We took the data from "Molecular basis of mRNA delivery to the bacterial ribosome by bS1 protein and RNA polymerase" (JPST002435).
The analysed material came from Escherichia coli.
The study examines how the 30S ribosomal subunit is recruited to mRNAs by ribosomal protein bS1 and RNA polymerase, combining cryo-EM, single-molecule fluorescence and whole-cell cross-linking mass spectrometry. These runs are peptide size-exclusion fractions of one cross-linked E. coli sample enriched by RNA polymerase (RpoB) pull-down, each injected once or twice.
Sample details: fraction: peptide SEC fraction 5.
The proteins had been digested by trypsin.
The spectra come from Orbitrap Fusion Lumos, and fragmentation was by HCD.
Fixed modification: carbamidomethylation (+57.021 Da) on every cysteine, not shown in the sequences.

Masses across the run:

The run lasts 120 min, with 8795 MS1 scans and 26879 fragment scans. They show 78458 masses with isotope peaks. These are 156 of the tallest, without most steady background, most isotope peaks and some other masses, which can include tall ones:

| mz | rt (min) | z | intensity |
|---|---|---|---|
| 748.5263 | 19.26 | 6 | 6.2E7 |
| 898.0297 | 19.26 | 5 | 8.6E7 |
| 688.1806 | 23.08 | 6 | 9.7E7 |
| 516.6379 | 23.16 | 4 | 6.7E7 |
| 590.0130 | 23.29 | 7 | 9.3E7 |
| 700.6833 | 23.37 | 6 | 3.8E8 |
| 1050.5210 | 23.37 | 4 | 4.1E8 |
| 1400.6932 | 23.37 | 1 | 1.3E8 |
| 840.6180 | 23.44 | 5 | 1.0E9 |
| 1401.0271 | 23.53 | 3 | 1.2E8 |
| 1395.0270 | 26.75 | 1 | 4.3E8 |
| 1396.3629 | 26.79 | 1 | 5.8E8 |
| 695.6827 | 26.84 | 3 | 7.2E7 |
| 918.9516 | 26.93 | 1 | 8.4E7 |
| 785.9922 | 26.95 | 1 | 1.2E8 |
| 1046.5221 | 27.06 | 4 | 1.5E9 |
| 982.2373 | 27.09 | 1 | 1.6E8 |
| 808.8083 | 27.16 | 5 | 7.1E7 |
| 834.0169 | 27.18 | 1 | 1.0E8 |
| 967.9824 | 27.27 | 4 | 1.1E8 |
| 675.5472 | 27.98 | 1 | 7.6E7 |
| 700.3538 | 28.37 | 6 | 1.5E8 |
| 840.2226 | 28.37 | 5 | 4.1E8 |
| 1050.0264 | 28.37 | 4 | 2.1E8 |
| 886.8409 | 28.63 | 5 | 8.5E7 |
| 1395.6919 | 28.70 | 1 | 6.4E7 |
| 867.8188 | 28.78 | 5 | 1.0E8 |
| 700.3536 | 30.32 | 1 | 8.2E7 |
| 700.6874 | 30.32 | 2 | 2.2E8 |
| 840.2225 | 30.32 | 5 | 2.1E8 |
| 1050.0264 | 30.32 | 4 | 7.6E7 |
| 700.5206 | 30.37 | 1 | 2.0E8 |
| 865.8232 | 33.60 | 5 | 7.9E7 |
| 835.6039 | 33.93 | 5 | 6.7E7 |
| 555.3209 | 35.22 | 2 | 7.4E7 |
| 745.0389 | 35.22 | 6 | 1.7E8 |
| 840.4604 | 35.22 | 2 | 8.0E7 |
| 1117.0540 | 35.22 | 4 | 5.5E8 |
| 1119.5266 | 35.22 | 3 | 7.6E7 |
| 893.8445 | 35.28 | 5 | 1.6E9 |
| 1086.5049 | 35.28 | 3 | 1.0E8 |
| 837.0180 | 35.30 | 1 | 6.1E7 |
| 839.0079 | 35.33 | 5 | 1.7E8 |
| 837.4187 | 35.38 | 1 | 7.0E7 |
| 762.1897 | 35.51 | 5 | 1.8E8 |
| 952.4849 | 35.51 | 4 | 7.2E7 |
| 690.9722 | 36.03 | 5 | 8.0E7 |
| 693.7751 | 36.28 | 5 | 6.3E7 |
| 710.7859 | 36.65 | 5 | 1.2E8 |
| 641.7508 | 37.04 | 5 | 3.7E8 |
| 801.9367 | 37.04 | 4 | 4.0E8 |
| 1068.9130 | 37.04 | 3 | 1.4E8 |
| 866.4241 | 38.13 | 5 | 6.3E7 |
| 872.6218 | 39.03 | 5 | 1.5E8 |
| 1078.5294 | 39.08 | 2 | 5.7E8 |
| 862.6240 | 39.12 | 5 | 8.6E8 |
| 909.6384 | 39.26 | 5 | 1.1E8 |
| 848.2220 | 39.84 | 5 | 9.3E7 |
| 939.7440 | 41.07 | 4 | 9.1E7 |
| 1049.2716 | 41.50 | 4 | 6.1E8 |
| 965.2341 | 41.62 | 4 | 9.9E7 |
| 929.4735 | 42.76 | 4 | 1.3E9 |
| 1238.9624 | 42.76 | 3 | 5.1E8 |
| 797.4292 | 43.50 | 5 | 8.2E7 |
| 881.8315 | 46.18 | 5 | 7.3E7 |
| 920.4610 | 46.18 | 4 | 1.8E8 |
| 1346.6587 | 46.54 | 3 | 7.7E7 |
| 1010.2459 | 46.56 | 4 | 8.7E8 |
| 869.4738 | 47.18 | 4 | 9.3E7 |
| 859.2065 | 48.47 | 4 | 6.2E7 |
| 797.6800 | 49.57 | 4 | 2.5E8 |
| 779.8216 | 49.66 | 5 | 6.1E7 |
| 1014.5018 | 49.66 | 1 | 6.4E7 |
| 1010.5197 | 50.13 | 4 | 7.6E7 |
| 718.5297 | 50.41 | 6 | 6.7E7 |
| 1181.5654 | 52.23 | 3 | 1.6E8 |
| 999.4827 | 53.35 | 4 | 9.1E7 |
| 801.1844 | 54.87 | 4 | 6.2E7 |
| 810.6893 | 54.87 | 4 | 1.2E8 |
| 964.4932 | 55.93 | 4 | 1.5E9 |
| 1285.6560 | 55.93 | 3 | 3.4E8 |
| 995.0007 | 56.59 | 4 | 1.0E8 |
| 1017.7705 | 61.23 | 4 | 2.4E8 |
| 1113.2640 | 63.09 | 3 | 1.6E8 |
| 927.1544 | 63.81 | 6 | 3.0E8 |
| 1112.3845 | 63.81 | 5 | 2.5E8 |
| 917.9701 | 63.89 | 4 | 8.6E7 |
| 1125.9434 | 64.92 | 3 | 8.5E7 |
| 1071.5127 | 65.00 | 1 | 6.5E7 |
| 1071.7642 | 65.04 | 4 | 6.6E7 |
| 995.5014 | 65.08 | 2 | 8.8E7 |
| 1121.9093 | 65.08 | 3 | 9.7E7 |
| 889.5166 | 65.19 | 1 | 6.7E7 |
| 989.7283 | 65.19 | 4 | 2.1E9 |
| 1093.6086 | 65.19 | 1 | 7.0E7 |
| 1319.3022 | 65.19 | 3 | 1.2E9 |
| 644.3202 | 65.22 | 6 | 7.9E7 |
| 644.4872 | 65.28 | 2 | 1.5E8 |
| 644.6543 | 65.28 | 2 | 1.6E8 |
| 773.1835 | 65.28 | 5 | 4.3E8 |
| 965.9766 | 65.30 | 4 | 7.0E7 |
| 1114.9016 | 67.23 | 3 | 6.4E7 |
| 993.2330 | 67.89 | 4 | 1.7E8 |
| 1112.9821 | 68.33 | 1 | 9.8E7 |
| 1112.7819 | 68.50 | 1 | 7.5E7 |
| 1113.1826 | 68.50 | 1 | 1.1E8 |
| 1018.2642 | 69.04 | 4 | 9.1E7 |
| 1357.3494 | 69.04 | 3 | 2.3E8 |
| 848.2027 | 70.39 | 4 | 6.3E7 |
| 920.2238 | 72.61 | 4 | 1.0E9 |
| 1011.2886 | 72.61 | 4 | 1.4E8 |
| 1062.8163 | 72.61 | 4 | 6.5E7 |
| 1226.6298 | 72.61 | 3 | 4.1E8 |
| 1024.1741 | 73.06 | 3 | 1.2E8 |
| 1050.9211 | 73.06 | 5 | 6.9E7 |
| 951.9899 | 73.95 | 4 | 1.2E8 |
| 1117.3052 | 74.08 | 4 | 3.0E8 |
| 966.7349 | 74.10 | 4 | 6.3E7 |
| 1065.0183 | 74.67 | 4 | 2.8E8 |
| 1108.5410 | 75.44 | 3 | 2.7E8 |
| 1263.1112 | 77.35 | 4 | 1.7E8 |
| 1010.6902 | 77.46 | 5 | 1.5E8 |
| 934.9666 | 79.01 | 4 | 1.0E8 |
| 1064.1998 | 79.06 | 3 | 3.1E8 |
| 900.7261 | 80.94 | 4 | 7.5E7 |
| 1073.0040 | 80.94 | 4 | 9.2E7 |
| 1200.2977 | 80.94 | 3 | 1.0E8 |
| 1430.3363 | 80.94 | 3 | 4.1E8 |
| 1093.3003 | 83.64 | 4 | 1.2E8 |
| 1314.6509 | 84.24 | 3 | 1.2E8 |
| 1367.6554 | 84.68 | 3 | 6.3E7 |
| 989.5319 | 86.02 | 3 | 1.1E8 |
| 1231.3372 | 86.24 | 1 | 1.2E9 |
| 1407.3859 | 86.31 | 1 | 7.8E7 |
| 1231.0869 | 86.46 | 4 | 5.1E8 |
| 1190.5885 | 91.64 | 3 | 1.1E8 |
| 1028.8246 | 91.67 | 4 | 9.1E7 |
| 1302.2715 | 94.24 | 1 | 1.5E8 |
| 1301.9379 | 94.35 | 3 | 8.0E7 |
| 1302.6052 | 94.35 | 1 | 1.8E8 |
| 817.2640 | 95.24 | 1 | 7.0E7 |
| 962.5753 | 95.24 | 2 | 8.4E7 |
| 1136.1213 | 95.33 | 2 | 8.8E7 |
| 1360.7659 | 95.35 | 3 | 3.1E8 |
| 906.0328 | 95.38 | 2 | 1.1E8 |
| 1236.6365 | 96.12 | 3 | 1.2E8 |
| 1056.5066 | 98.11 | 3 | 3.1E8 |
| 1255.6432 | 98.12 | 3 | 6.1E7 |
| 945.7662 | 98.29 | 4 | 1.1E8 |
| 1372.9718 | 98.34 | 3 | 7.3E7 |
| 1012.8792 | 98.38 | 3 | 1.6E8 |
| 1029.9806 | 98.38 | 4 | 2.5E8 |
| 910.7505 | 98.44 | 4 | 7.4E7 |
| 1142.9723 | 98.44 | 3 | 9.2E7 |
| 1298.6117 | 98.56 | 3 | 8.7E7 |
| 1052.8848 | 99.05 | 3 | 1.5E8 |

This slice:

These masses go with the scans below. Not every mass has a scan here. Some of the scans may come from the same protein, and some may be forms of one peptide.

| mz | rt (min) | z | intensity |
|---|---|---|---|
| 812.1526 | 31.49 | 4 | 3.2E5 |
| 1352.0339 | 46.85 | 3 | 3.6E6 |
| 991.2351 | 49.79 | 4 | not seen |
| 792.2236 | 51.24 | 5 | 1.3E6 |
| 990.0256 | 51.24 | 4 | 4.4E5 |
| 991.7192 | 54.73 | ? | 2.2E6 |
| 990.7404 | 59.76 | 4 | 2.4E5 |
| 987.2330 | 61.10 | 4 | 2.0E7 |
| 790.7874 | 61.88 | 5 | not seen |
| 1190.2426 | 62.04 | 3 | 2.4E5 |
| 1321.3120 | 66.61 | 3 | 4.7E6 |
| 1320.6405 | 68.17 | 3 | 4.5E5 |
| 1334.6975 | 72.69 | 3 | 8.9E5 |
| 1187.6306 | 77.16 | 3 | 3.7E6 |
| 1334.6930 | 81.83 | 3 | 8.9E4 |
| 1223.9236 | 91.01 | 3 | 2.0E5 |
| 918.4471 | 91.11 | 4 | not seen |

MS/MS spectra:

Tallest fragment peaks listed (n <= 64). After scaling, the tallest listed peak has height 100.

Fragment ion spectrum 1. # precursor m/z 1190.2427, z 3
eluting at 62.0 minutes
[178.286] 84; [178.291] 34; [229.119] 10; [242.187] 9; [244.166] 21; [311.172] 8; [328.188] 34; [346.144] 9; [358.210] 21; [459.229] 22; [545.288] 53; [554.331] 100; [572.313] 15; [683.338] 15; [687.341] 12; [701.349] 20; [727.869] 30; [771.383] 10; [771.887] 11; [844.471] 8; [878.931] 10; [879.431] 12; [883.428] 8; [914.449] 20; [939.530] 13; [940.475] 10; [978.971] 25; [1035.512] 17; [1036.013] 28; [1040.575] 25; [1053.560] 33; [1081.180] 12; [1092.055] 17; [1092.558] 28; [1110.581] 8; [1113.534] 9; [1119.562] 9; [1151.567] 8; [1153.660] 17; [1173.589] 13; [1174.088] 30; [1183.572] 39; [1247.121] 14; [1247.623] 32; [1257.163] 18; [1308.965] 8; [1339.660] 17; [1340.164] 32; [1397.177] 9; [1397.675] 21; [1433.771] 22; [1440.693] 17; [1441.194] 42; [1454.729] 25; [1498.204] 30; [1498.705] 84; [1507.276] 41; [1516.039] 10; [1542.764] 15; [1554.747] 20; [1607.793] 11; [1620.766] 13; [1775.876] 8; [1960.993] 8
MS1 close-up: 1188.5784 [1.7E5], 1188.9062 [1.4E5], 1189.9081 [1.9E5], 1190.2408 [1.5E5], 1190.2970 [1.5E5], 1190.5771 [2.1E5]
Matched peaks: 1498.705 is y28^2+ isotope; 545.288 is y5; 1441.194 is y27^2+ isotope; 1183.572 is p-H2O^3+; 328.188 is b3; 1340.164 is y25^2+ isotope; 1247.623 is y23^2+ isotope; 1174.088 is y22^2+ isotope; 1498.204 is y28^2+; 727.869 is y14^2+; 1036.013 is y20^2+ isotope; 1092.558 is y21^2+ isotope; 978.971 is y19^2+; 1454.729 is y14; 459.229 is b4; 1397.675 is y26^2+ isotope; 1554.747 is y29^2+; 914.449 is y18^2+; 1035.512 is y20^2+; 1092.055 is y21^2+; 1339.660 is y25^2+; 1440.693 is y27^2+; 572.313 is b5; 1247.121 is y23^2+; 1173.589 is y22^2+; 879.431 is y17^2+ isotope; 687.341 is b6; 771.887 is y15^2+ isotope; 878.931 is y17^2+; 229.119 is b2; 771.383 is y15^2+; 346.144 is int(DVM); 1113.534 is y31^3+; 1397.177 is y26^2+; 844.471 is y8
Possible identities:
#1 IDVMLDSDGQFYLLEANTSPGMTSHSLVPMAAR via the M+2 peak (0.99)
From: D-alanine--D-alanine ligase B (ddlB, Q8X9Y6)

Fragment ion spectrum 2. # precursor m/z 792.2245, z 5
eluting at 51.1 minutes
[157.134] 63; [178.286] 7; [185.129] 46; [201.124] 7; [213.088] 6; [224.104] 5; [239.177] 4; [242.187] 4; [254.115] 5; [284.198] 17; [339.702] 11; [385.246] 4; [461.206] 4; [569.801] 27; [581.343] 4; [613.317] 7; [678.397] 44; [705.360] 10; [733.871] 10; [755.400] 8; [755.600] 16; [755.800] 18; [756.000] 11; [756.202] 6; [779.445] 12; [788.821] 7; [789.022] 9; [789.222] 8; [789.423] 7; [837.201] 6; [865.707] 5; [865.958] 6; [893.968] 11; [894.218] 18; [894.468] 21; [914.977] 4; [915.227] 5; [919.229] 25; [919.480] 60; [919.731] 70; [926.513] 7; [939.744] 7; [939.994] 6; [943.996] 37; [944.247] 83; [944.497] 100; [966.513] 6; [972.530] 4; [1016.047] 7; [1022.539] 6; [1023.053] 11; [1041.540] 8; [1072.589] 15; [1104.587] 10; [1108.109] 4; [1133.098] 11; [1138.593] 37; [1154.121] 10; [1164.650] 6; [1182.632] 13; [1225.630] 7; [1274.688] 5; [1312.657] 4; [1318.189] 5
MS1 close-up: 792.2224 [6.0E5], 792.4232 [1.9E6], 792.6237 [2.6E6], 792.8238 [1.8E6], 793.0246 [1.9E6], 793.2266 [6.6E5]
Matched peaks: 157.134 is a2; 185.129 is b2; 678.397 is y6; 1138.593 is y10; 569.801 is y10^2+; 755.800 is y36^5+ 2nd isotope; 284.198 is b3; 755.600 is y36^5+ isotope; 1072.589 is b21^2+; 779.445 is y7; 1023.053 is b20^2+; 339.702 is y6^2+; 756.000 is y36^5+ 3rd isotope; 705.360 is y13^2+; 733.871 is y14^2+; 789.022 is p-NH3^5+ isotope; 755.400 is y36^5+; 789.222 is p-NH3^5+ 2nd isotope; 1041.540 is y9; 926.513 is y8; 788.821 is p-NH3^5+; 1225.630 is y11; 789.423 is p-NH3^5+ 3rd isotope; 613.317 is y11^2+; 966.513 is b19^2+; 1164.650 is b23^2+; 1274.688 is b25^2+; 1108.109 is b22^2+; 581.343 is y5; 461.206 is int(PDFT); 385.246 is b4; 1312.657 is y12
Possible identities:
#1 AIVTNDSGLMHVAAALNRPLVALYGPSSPDFTPPLSHK (0.90)
From: Lipopolysaccharide heptosyltransferase 2 (waaF, P37692)

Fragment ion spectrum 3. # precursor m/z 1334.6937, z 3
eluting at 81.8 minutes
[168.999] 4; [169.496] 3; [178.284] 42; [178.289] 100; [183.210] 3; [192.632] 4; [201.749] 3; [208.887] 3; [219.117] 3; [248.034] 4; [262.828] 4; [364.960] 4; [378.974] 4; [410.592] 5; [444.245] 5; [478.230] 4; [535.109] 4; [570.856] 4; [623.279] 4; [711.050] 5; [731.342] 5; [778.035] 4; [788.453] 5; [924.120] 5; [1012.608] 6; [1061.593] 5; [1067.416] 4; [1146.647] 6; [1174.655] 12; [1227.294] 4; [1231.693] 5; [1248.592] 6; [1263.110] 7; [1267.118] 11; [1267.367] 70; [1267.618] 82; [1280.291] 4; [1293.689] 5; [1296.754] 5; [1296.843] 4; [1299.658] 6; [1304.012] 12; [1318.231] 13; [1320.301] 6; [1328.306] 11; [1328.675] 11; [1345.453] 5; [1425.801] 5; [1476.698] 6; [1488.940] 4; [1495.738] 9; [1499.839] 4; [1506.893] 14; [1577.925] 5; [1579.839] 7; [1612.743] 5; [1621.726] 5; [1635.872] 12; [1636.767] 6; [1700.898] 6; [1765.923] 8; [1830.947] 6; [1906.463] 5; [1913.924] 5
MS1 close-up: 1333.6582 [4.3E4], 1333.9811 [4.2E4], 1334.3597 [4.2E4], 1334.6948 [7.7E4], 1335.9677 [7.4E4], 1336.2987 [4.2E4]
Matched peaks: 1506.893 is y15; 1318.231 is y27^2+; 1635.872 is y33^2+; 1174.655 is y24^2+; 1328.675 is p-NH3^3+; 1012.608 is y10; 1577.925 is y16; 731.342 is b7; 1296.754 is y13
Possible identities:
#1 LTAGEMQGGCFTISSIGGLGTTHFAPIVNAPEVAILGVSK via the M+1 peak (0.60)
From: Dihydrolipoyllysine-residue acetyltransferase component of pyruvate dehydrogenase complex (aceF, P06959), if the peptide is right

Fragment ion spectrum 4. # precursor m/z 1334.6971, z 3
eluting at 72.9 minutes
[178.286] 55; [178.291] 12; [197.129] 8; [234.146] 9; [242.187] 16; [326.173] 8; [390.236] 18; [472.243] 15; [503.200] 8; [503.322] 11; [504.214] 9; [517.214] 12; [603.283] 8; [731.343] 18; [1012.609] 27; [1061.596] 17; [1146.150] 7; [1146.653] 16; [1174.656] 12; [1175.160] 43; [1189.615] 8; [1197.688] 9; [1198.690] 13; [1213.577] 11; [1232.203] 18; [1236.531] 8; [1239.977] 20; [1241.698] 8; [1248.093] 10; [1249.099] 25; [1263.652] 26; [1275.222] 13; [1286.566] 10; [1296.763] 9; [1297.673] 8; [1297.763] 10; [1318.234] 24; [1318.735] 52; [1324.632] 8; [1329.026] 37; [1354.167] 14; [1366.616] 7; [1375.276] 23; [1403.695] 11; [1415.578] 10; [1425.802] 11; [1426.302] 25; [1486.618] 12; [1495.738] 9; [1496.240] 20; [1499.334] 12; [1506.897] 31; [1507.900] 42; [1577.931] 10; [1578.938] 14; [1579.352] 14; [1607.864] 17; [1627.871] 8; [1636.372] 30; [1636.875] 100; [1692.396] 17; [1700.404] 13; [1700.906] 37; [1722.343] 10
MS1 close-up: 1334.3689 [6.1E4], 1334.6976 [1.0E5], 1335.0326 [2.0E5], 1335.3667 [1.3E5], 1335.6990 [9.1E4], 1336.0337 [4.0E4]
Matched peaks: 1636.875 is y33^2+ isotope; 1318.735 is y27^2+; 1175.160 is y24^2+; 1507.900 is y15; 1700.906 is y34^2+ isotope; 1329.026 is p-NH3^3+; 1636.372 is y33^2+; 1012.609 is y10; 1426.302 is y29^2+ isotope; 1375.276 is y28^2+; 1496.240 is b30^2+ isotope; 390.236 is y4; 731.343 is b7; 1607.864 is y32^2+; 1061.596 is y21^2+; 1146.653 is y23^2+; 472.243 is b5; 1578.938 is y16; 1579.352 is y31^2+; 1198.690 is y12; 1275.222 is y26^2+; 1700.404 is y34^2+; 1499.334 is y30^2+; 503.322 is y5; 1425.802 is y29^2+; 1297.763 is y13; 1248.093 is b25^2+; 234.146 is y2; 1495.738 is b30^2+; 197.129 is b2-H2O; 1627.871 is y33-NH3^2+; 603.283 is b6; 326.173 is int(PEV); 1236.531 is b12-NH3; 1366.616 is b13
Possible identities:
#1 LTAGEMQGGCFTISSIGGLGTTHFAPIVN[Deamidated]APEVAILGVSK (0.80)
From: Dihydrolipoyllysine-residue acetyltransferase component of pyruvate dehydrogenase complex (aceF, P06959), if the peptide is right

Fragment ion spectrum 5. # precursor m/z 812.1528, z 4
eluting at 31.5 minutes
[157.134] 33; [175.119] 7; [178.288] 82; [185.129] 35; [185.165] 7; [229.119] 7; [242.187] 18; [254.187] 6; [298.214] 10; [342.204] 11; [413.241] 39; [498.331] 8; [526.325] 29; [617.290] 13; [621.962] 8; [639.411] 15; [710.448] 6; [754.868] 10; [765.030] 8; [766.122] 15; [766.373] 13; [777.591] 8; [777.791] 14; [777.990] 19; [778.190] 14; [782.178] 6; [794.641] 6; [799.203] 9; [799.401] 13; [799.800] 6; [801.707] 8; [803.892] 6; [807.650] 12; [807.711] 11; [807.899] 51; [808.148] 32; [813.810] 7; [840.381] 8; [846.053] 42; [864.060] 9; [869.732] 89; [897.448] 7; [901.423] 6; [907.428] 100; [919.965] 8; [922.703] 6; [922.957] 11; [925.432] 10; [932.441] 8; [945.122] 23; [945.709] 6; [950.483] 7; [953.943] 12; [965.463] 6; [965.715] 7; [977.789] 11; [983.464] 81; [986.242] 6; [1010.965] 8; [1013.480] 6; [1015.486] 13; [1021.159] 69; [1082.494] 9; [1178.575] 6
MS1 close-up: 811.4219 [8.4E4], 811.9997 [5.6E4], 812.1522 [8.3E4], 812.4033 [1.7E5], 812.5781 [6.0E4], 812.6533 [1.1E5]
Matched peaks: 907.428 is y24^3+; 869.732 is y23^3+; 983.464 is y26^3+; 1021.159 is y27^3+; 807.899 is p-NH3^4+; 846.053 is y22^3+; 413.241 is b4; 185.129 is b2; 157.134 is a2; 808.148 is p-NH3^4+ isotope; 526.325 is b5; 945.122 is y25^3+; 639.411 is b6; 766.122 is y27^4+; 766.373 is y27^4+ isotope; 617.290 is y16^3+; 807.650 is p-H2O^4+; 953.943 is y17^2+; 807.711 is y21^3+; 342.204 is int(LLD); 754.868 is y13^2+; 925.432 is y16^2+; 298.214 is b3; 1082.494 is y19^2+; 498.331 is a5; 919.965 is b17^2+; 1010.965 is y18^2+; 229.119 is int(LD); 1178.575 is y10; 710.448 is b7
Possible identities:
#1 ALLDILADEKE[Methyl]NGPEDTTQDDDMKQSIVK (0.65)
#2 ALLDILADE[Methyl]KENGPEDTTQDDDMKQSIVK (0.15)
#3 ALLDILAD[Methyl]EKENGPEDTTQDDDMKQSIVK (0.05)
Localization is not certain.
From: RNA polymerase sigma factor RpoS (rpoS, P13445)

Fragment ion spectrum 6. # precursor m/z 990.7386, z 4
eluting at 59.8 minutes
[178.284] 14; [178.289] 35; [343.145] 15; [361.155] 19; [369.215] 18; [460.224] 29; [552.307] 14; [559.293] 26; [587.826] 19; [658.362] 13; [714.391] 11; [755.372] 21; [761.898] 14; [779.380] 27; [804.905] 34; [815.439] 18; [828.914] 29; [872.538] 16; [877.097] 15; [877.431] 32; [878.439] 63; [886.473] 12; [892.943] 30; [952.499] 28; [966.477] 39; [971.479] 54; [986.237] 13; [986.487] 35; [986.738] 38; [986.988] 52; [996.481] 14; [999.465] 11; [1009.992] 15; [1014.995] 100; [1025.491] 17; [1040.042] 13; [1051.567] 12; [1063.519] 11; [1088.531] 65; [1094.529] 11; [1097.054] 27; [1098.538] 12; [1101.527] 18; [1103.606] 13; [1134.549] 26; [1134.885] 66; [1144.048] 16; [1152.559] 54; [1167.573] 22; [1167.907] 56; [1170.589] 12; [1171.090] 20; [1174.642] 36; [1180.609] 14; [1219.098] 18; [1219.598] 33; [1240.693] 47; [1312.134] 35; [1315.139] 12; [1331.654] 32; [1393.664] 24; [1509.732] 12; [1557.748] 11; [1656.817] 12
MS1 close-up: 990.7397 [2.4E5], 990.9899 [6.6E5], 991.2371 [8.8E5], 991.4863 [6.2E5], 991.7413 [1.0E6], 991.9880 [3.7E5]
Matched peaks: 1014.995 is y17^2+; 1134.885 is y29^3+ isotope; 1088.531 is y18^2+; 878.439 is y15^2+; 1167.907 is y30^3+ isotope; 971.479 is y16^2+; 1152.559 is y19^2+; 986.988 is p-NH3^4+ 2nd isotope; 966.477 is b17^2+; 986.738 is p-NH3^4+ isotope; 986.487 is p-NH3^4+; 804.905 is y14^2+; 1331.654 is b12; 877.431 is y22^3+ isotope; 892.943 is b16^2+; 460.224 is b4; 828.914 is b15^2+; 952.499 is y8; 779.380 is b14^2+; 1134.549 is y29^3+; 559.293 is b5; 1167.573 is y30^3+; 755.372 is y13^2+; 361.155 is b3; 1101.527 is y28^3+; 815.439 is y7; 1025.491 is y26^3+; 1144.048 is y19-NH3^2+; 1009.992 is b18^2+; 343.145 is b3-H2O; 877.097 is y22^3+; 996.481 is y25^3+; 1180.609 is y10; 986.237 is p-H2O^4+; 658.362 is b6; 886.473 is b8; 1509.732 is y13; 1656.817 is b15; 1051.567 is y9; 1315.139 is y22^2+; 714.391 is y6; 1094.529 is b19-NH3^2+; 1557.748 is b14
Possible identities:
#1 VTCVVVDISKDDPEVQFSWFVDDVEVHTAQTQPR[Methyl] (0.80)

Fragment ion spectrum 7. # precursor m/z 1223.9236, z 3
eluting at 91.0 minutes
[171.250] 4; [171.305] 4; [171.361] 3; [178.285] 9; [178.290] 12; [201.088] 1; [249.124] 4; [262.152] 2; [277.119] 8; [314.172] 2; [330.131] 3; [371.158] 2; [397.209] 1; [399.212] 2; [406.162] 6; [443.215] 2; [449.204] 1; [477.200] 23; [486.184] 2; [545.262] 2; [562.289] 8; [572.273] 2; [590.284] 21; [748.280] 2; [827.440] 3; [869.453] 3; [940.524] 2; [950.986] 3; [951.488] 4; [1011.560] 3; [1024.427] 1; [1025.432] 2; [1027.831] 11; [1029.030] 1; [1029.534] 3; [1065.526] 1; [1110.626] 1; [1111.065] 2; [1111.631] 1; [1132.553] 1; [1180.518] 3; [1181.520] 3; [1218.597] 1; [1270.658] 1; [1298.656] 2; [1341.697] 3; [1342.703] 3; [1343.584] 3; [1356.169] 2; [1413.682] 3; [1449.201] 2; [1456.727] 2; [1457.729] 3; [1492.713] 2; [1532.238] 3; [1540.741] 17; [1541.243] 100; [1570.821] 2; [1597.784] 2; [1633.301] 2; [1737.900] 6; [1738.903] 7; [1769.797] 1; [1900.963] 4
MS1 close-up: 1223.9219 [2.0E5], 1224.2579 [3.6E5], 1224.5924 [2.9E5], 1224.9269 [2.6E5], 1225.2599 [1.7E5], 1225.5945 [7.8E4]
Matched peaks: 477.200 is b4; 590.284 is b5; 1540.741 is y28^2+; 562.289 is a5; 277.119 is b2; 1738.903 is y16 isotope; 406.162 is b3; 1737.900 is y16; 951.488 is y17^2+ isotope; 249.124 is a2; 1900.963 is y17; 1011.560 is y9; 869.453 is y16^2+; 330.131 is int(EEA); 950.986 is y17^2+; 1342.703 is y12 isotope; 1029.534 is y19^2+ isotope; 1341.697 is y12; 827.440 is y7; 1532.238 is y28-NH3^2+; 1457.729 is y13 isotope; 443.215 is int(EEAI); 314.172 is int(EAI); 572.273 is b5-H2O; 1456.727 is y13; 940.524 is y8; 399.212 is y3; 262.152 is y2; 371.158 is int(PSAD); 486.184 is int(PSADD); 1270.658 is y11; 1111.631 is y10 isotope; 397.209 is int(PAID); 1769.797 is b16; 1029.030 is y19^2+; 449.204 is a4; 1110.626 is y10
Possible identities:
#1 FEEAIPSADDFDLYGVYPAIDACVALSELVHSR (0.99)
From: Uncharacterized protein YjaG (yjaG, P32680)

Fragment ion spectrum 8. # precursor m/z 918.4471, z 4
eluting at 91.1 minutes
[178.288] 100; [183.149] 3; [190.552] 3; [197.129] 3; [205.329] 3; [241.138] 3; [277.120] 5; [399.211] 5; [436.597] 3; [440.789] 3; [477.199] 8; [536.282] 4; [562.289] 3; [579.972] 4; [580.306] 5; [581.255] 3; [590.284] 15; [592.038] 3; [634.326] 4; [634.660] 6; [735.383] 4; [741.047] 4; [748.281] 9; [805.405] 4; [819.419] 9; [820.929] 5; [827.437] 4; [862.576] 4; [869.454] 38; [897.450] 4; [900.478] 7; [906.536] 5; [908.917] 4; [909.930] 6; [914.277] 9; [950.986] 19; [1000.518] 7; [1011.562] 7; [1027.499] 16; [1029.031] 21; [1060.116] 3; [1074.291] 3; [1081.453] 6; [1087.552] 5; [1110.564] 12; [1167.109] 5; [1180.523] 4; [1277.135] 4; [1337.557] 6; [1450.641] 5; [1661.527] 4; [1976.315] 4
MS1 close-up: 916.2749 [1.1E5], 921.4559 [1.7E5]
Matched peaks: 869.454 is y16^2+; 1029.031 is y19^2+; 950.986 is y17^2+; 1027.499 is y28^3+; 590.284 is b5; 1110.564 is y20^2+; 477.199 is b4; 1000.518 is y18^2+; 1011.562 is y9; 1337.557 is b12; 634.660 is y17^3+ isotope; 580.306 is y16^3+ isotope; 1450.641 is b13; 277.120 is b2; 399.211 is y3; 820.929 is y15^2+; 1167.109 is y21^2+; 827.437 is y7; 579.972 is y16^3+; 634.326 is y17^3+; 562.289 is a5
Possible identities:
#1 FEEAIPSADDFDLYGVYPAIDACVALSELVHSR via the M+1 peak (0.90)
From: Uncharacterized protein YjaG (yjaG, P32680)

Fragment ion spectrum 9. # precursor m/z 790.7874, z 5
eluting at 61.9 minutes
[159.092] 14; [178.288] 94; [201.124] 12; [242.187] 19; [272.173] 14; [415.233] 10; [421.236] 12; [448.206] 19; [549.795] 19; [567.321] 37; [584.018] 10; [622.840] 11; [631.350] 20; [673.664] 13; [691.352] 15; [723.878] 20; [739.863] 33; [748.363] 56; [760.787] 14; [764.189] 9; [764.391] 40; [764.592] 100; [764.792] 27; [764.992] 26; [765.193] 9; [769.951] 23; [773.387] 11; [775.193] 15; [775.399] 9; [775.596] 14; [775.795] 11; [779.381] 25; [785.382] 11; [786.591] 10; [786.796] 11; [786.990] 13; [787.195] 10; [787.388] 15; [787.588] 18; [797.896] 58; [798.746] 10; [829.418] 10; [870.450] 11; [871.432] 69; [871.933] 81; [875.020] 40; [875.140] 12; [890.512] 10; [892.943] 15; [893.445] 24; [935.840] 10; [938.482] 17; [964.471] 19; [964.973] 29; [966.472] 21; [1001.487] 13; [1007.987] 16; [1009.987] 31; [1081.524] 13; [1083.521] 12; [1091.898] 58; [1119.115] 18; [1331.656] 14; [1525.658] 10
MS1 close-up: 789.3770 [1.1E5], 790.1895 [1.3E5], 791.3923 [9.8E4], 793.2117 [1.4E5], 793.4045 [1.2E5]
Matched peaks: 871.933 is y15^2+ isotope; 871.432 is y15^2+; 797.896 is y14^2+; 748.363 is y13^2+; 1009.987 is b18^2+; 779.381 is b14^2+; 893.445 is b16^2+ isotope; 966.472 is b17^2+; 787.588 is p-NH3^5+ isotope; 938.482 is y8; 892.943 is b16^2+; 787.388 is p-NH3^5+; 272.173 is y2; 1331.656 is b12; 159.092 is immonium W; 1001.487 is b18-NH3^2+; 673.664 is y17^3+; 201.124 is b2; 1083.521 is y18^2+; 773.387 is b7
Possible identities:
#1 VTCVVVDISKDDPEVQFSW[Trp->Kynurenin]FVDDVEVHTAQTQPR (0.35)

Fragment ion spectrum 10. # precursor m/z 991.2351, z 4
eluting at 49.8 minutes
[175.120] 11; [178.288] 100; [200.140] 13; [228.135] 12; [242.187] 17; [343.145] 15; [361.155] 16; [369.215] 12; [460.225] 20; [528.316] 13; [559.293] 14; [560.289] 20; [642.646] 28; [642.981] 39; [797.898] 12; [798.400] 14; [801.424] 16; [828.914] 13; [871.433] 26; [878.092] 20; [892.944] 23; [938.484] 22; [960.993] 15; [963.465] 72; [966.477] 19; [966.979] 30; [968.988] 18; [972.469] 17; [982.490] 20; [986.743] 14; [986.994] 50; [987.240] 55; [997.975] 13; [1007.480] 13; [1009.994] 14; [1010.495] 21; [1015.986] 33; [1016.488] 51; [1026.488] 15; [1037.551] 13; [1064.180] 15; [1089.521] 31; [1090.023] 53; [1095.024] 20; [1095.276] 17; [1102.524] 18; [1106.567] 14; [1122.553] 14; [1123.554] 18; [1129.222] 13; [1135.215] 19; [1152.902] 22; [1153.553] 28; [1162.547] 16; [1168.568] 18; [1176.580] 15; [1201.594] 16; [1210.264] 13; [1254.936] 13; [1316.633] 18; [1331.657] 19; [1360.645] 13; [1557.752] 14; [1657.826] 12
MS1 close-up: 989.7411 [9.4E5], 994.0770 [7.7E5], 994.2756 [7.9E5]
Matched peaks: 963.465 is y16-H2O^2+; 1090.023 is y18^2+ isotope; 1016.488 is y17^2+ isotope; 1015.986 is y17^2+; 1089.521 is y18^2+; 966.979 is b17^2+ isotope; 1153.553 is y19^2+; 871.433 is y15^2+; 892.944 is b16^2+; 938.484 is y8; 1010.495 is b18^2+ isotope; 460.225 is b4; 1331.657 is b12; 966.477 is b17^2+; 1135.215 is y29^3+; 1102.524 is b19-NH3^2+; 972.469 is y16^2+; 801.424 is y7; 361.155 is b3; 343.145 is b3-H2O; 1557.752 is b14; 559.293 is b5; 1009.994 is b18^2+; 798.400 is y14^2+ isotope; 1007.480 is y17-NH3^2+; 828.914 is b15^2+; 1037.551 is y9; 797.898 is y14^2+; 175.120 is y1
Possible identities:
#1 VTCVVVDISKDDPEVQFSW[Oxidation]FVDDVEVHTAQTQPR (0.40)

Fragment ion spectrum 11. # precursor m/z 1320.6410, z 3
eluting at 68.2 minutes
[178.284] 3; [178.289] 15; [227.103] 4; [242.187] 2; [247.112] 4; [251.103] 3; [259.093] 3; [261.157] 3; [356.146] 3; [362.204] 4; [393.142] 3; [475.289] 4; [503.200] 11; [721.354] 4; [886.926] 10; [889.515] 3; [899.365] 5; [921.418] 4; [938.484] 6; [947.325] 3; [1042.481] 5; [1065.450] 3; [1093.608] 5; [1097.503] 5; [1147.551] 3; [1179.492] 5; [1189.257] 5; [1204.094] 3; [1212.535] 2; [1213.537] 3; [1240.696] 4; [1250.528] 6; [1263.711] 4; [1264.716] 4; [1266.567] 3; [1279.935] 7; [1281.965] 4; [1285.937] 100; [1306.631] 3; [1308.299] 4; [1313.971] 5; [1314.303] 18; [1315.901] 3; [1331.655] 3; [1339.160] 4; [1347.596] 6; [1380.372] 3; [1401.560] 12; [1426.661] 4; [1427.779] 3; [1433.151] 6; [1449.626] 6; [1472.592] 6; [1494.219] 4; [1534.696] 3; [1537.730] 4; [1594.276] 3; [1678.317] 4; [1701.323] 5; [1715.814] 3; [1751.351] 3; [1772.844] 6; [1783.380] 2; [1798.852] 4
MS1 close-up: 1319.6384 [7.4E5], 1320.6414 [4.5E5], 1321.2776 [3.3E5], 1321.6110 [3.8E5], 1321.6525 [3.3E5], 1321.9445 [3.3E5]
Matched peaks: 938.484 is y8; 1701.323 is y29^2+; 1537.730 is y26^2+; 1494.219 is y25^2+; 1331.655 is b12; 1594.276 is y27^2+; 1306.631 is y22-NH3^2+
Possible identities:
#1 VTCVVVDISKDDPEVQFSWFVDDVE[Methyl]VHTAQTQPR (0.10)
#2 VTCVVVDISKDDPE[Methyl]VQFSWFVDDVEVHTAQTQPR (0.10)
#3 VTCVVVDISKDDPEVQFSWFVD[Methyl]DVEVHTAQTQPR (0.05)
#4 VTCVVVDISKDDPEVQFSWFVDD[Methyl]VEVHTAQTQPR (0.05)
Localization is not certain.

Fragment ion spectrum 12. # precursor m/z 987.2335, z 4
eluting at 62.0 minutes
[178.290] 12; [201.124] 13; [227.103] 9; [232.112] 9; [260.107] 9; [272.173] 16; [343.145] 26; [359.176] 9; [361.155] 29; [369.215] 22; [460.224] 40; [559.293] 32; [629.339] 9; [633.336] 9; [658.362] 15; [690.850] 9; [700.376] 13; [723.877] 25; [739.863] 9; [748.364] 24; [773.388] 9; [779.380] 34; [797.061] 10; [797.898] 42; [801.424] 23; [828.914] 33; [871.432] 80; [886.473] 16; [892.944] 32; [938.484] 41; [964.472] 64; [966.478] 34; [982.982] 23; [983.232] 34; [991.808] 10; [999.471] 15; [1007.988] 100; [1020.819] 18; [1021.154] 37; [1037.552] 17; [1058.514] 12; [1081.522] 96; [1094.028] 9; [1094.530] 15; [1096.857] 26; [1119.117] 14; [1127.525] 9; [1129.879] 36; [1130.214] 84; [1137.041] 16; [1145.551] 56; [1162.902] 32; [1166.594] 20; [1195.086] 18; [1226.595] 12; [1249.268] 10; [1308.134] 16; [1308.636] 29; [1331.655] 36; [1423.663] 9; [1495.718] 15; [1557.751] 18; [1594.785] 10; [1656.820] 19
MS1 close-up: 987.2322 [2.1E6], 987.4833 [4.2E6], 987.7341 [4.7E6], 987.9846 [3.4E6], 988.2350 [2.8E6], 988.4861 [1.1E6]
Matched peaks: 1007.988 is y17^2+; 1081.522 is y18^2+; 1130.214 is y29^3+ isotope; 871.432 is y15^2+; 964.472 is y16^2+; 1145.551 is y19^2+; 797.898 is y14^2+; 938.484 is y8; 460.224 is b4; 1021.154 is y26^3+ isotope; 1129.879 is y29^3+; 1331.655 is b12; 983.232 is p-NH3^4+ isotope; 779.380 is b14^2+; 966.478 is b17^2+; 828.914 is b15^2+; 892.944 is b16^2+; 559.293 is b5; 1162.902 is y30^3+; 1308.636 is y22^2+ isotope; 361.155 is b3; 343.145 is b3-H2O; 1096.857 is y28^3+; 748.364 is y13^2+; 982.982 is p-NH3^4+; 801.424 is y7; 1166.594 is y10; 1656.820 is b15; 1557.751 is b14; 1020.819 is y26^3+; 1195.086 is y20^2+; 1037.552 is y9; 1308.134 is y22^2+; 1137.041 is y19-NH3^2+; 272.173 is y2; 886.473 is b8; 1495.718 is y13; 1094.530 is b19-NH3^2+; 658.362 is b6; 999.471 is y17-NH3^2+; 201.124 is b2; 700.376 is y6; 1058.514 is y27^3+; 1249.268 is y32^3+; 991.808 is y25^3+; 797.061 is y20^3+; 1594.785 is y14; 633.336 is y11^2+; 232.112 is int(CV-CO); 773.388 is b7; 359.176 is int(CVV); 690.850 is y12^2+; 1094.028 is b19-H2O^2+; 260.107 is int(CV); 227.103 is int(PE); 629.339 is y5
Possible identities:
#1 VTCVVVDISKDDPEVQFSWFVDDVEVHTAQTQPR (0.99)

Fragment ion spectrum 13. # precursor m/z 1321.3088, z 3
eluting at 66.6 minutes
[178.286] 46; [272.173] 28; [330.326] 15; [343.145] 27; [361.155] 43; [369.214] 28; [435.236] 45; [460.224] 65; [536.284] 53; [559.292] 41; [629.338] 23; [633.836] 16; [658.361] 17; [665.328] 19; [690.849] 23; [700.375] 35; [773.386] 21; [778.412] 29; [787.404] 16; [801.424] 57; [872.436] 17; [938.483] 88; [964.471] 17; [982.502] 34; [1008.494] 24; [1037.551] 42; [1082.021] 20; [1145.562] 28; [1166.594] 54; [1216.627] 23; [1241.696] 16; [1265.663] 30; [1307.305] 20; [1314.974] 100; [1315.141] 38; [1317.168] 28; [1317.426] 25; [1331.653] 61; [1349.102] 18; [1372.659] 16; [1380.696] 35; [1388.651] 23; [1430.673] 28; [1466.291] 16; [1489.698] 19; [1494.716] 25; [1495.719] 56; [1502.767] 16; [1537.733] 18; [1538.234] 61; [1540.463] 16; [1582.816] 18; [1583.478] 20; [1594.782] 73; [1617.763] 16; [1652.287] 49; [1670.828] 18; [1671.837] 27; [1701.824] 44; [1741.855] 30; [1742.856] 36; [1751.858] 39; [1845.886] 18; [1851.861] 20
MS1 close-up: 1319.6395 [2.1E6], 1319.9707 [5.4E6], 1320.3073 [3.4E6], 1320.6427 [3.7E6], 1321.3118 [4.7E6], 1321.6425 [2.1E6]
Against scan 12, this peptide measures about 16.00 Da heavier. Recurring here: scan 12's y8, y9, y10, y12^2+, y13, y14, y16^2+ and y19^2+.
Matched peaks: 938.483 is y8; 1594.782 is y14; 460.224 is b4; 1331.653 is b12; 801.424 is y7; 1495.719 is y13; 1166.594 is y10; 361.155 is b3; 1037.551 is y9; 559.292 is b5; 1751.858 is y30^2+; 1742.856 is y30-H2O^2+; 1380.696 is y12; 700.375 is y6; 1741.855 is y15; 1265.663 is y11; 272.173 is y2; 1145.562 is y19^2+; 343.145 is b3-H2O; 690.849 is y12^2+; 1216.627 is b11; 629.338 is y5; 773.386 is b7; 1845.886 is b32^2+; 964.471 is y16^2+; 658.361 is b6
Possible identities:
#1 VTCVVVDISKDDP[Oxidation]EVQFSWFVDDVEVHTAQTQPR (0.55)
#2 VTCVVVDISKDDPEVQFSW[Oxidation]FVDDVEVHTAQTQPR (0.15)
Localization is not certain.

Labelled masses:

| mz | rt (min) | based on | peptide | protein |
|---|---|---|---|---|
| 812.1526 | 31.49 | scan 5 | ALLDILADEKE[Methyl]NGPEDTTQDDDMKQSIVK (site uncertain) | rpoS |
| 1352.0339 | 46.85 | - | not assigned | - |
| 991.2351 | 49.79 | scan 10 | VTCVVVDISKDDPEVQFSW[Oxidation]FVDDVEVHTAQTQPR (only a guess) | - |
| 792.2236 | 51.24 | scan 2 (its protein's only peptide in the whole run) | AIVTNDSGLMHVAAALNRPLVALYGPSSPDFTPPLSHK | waaF (rests on one peptide) |
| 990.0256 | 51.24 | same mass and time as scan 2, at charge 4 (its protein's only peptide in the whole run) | AIVTNDSGLMHVAAALNRPLVALYGPSSPDFTPPLSHK | waaF (rests on one peptide) |
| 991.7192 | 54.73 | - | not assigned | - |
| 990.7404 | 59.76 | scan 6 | VTCVVVDISKDDPEVQFSWFVDDVEVHTAQTQPR[Methyl] (uncertain) | - |
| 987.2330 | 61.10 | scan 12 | VTCVVVDISKDDPEVQFSWFVDDVEVHTAQTQPR | - |
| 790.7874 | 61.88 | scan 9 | VTCVVVDISKDDPEVQFSW[Trp->Kynurenin]FVDDVEVHTAQTQPR (only a guess) | - |
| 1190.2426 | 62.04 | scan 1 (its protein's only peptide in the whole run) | IDVMLDSDGQFYLLEANTSPGMTSHSLVPMAAR via the M+2 peak | ddlB (rests on one peptide) |
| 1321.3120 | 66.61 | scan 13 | VTCVVVDISKDDP[Oxidation]EVQFSWFVDDVEVHTAQTQPR (uncertain) | - |
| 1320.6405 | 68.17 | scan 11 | VTCVVVDISKDDPEVQFSWFVDDVE[Methyl]VHTAQTQPR (only a guess) | - |
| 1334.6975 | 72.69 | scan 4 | LTAGEMQGGCFTISSIGGLGTTHFAPIVN[Deamidated]APEVAILGVSK (uncertain) | aceF, if the peptide is right |
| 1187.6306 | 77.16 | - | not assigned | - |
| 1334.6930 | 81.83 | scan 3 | LTAGEMQGGCFTISSIGGLGTTHFAPIVNAPEVAILGVSK via the M+1 peak (uncertain) | aceF, if the peptide is right |
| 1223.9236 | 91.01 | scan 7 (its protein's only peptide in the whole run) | FEEAIPSADDFDLYGVYPAIDACVALSELVHSR | yjaG (rests on one peptide) |
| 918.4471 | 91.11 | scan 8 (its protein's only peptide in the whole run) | FEEAIPSADDFDLYGVYPAIDACVALSELVHSR via the M+1 peak | yjaG (rests on one peptide) |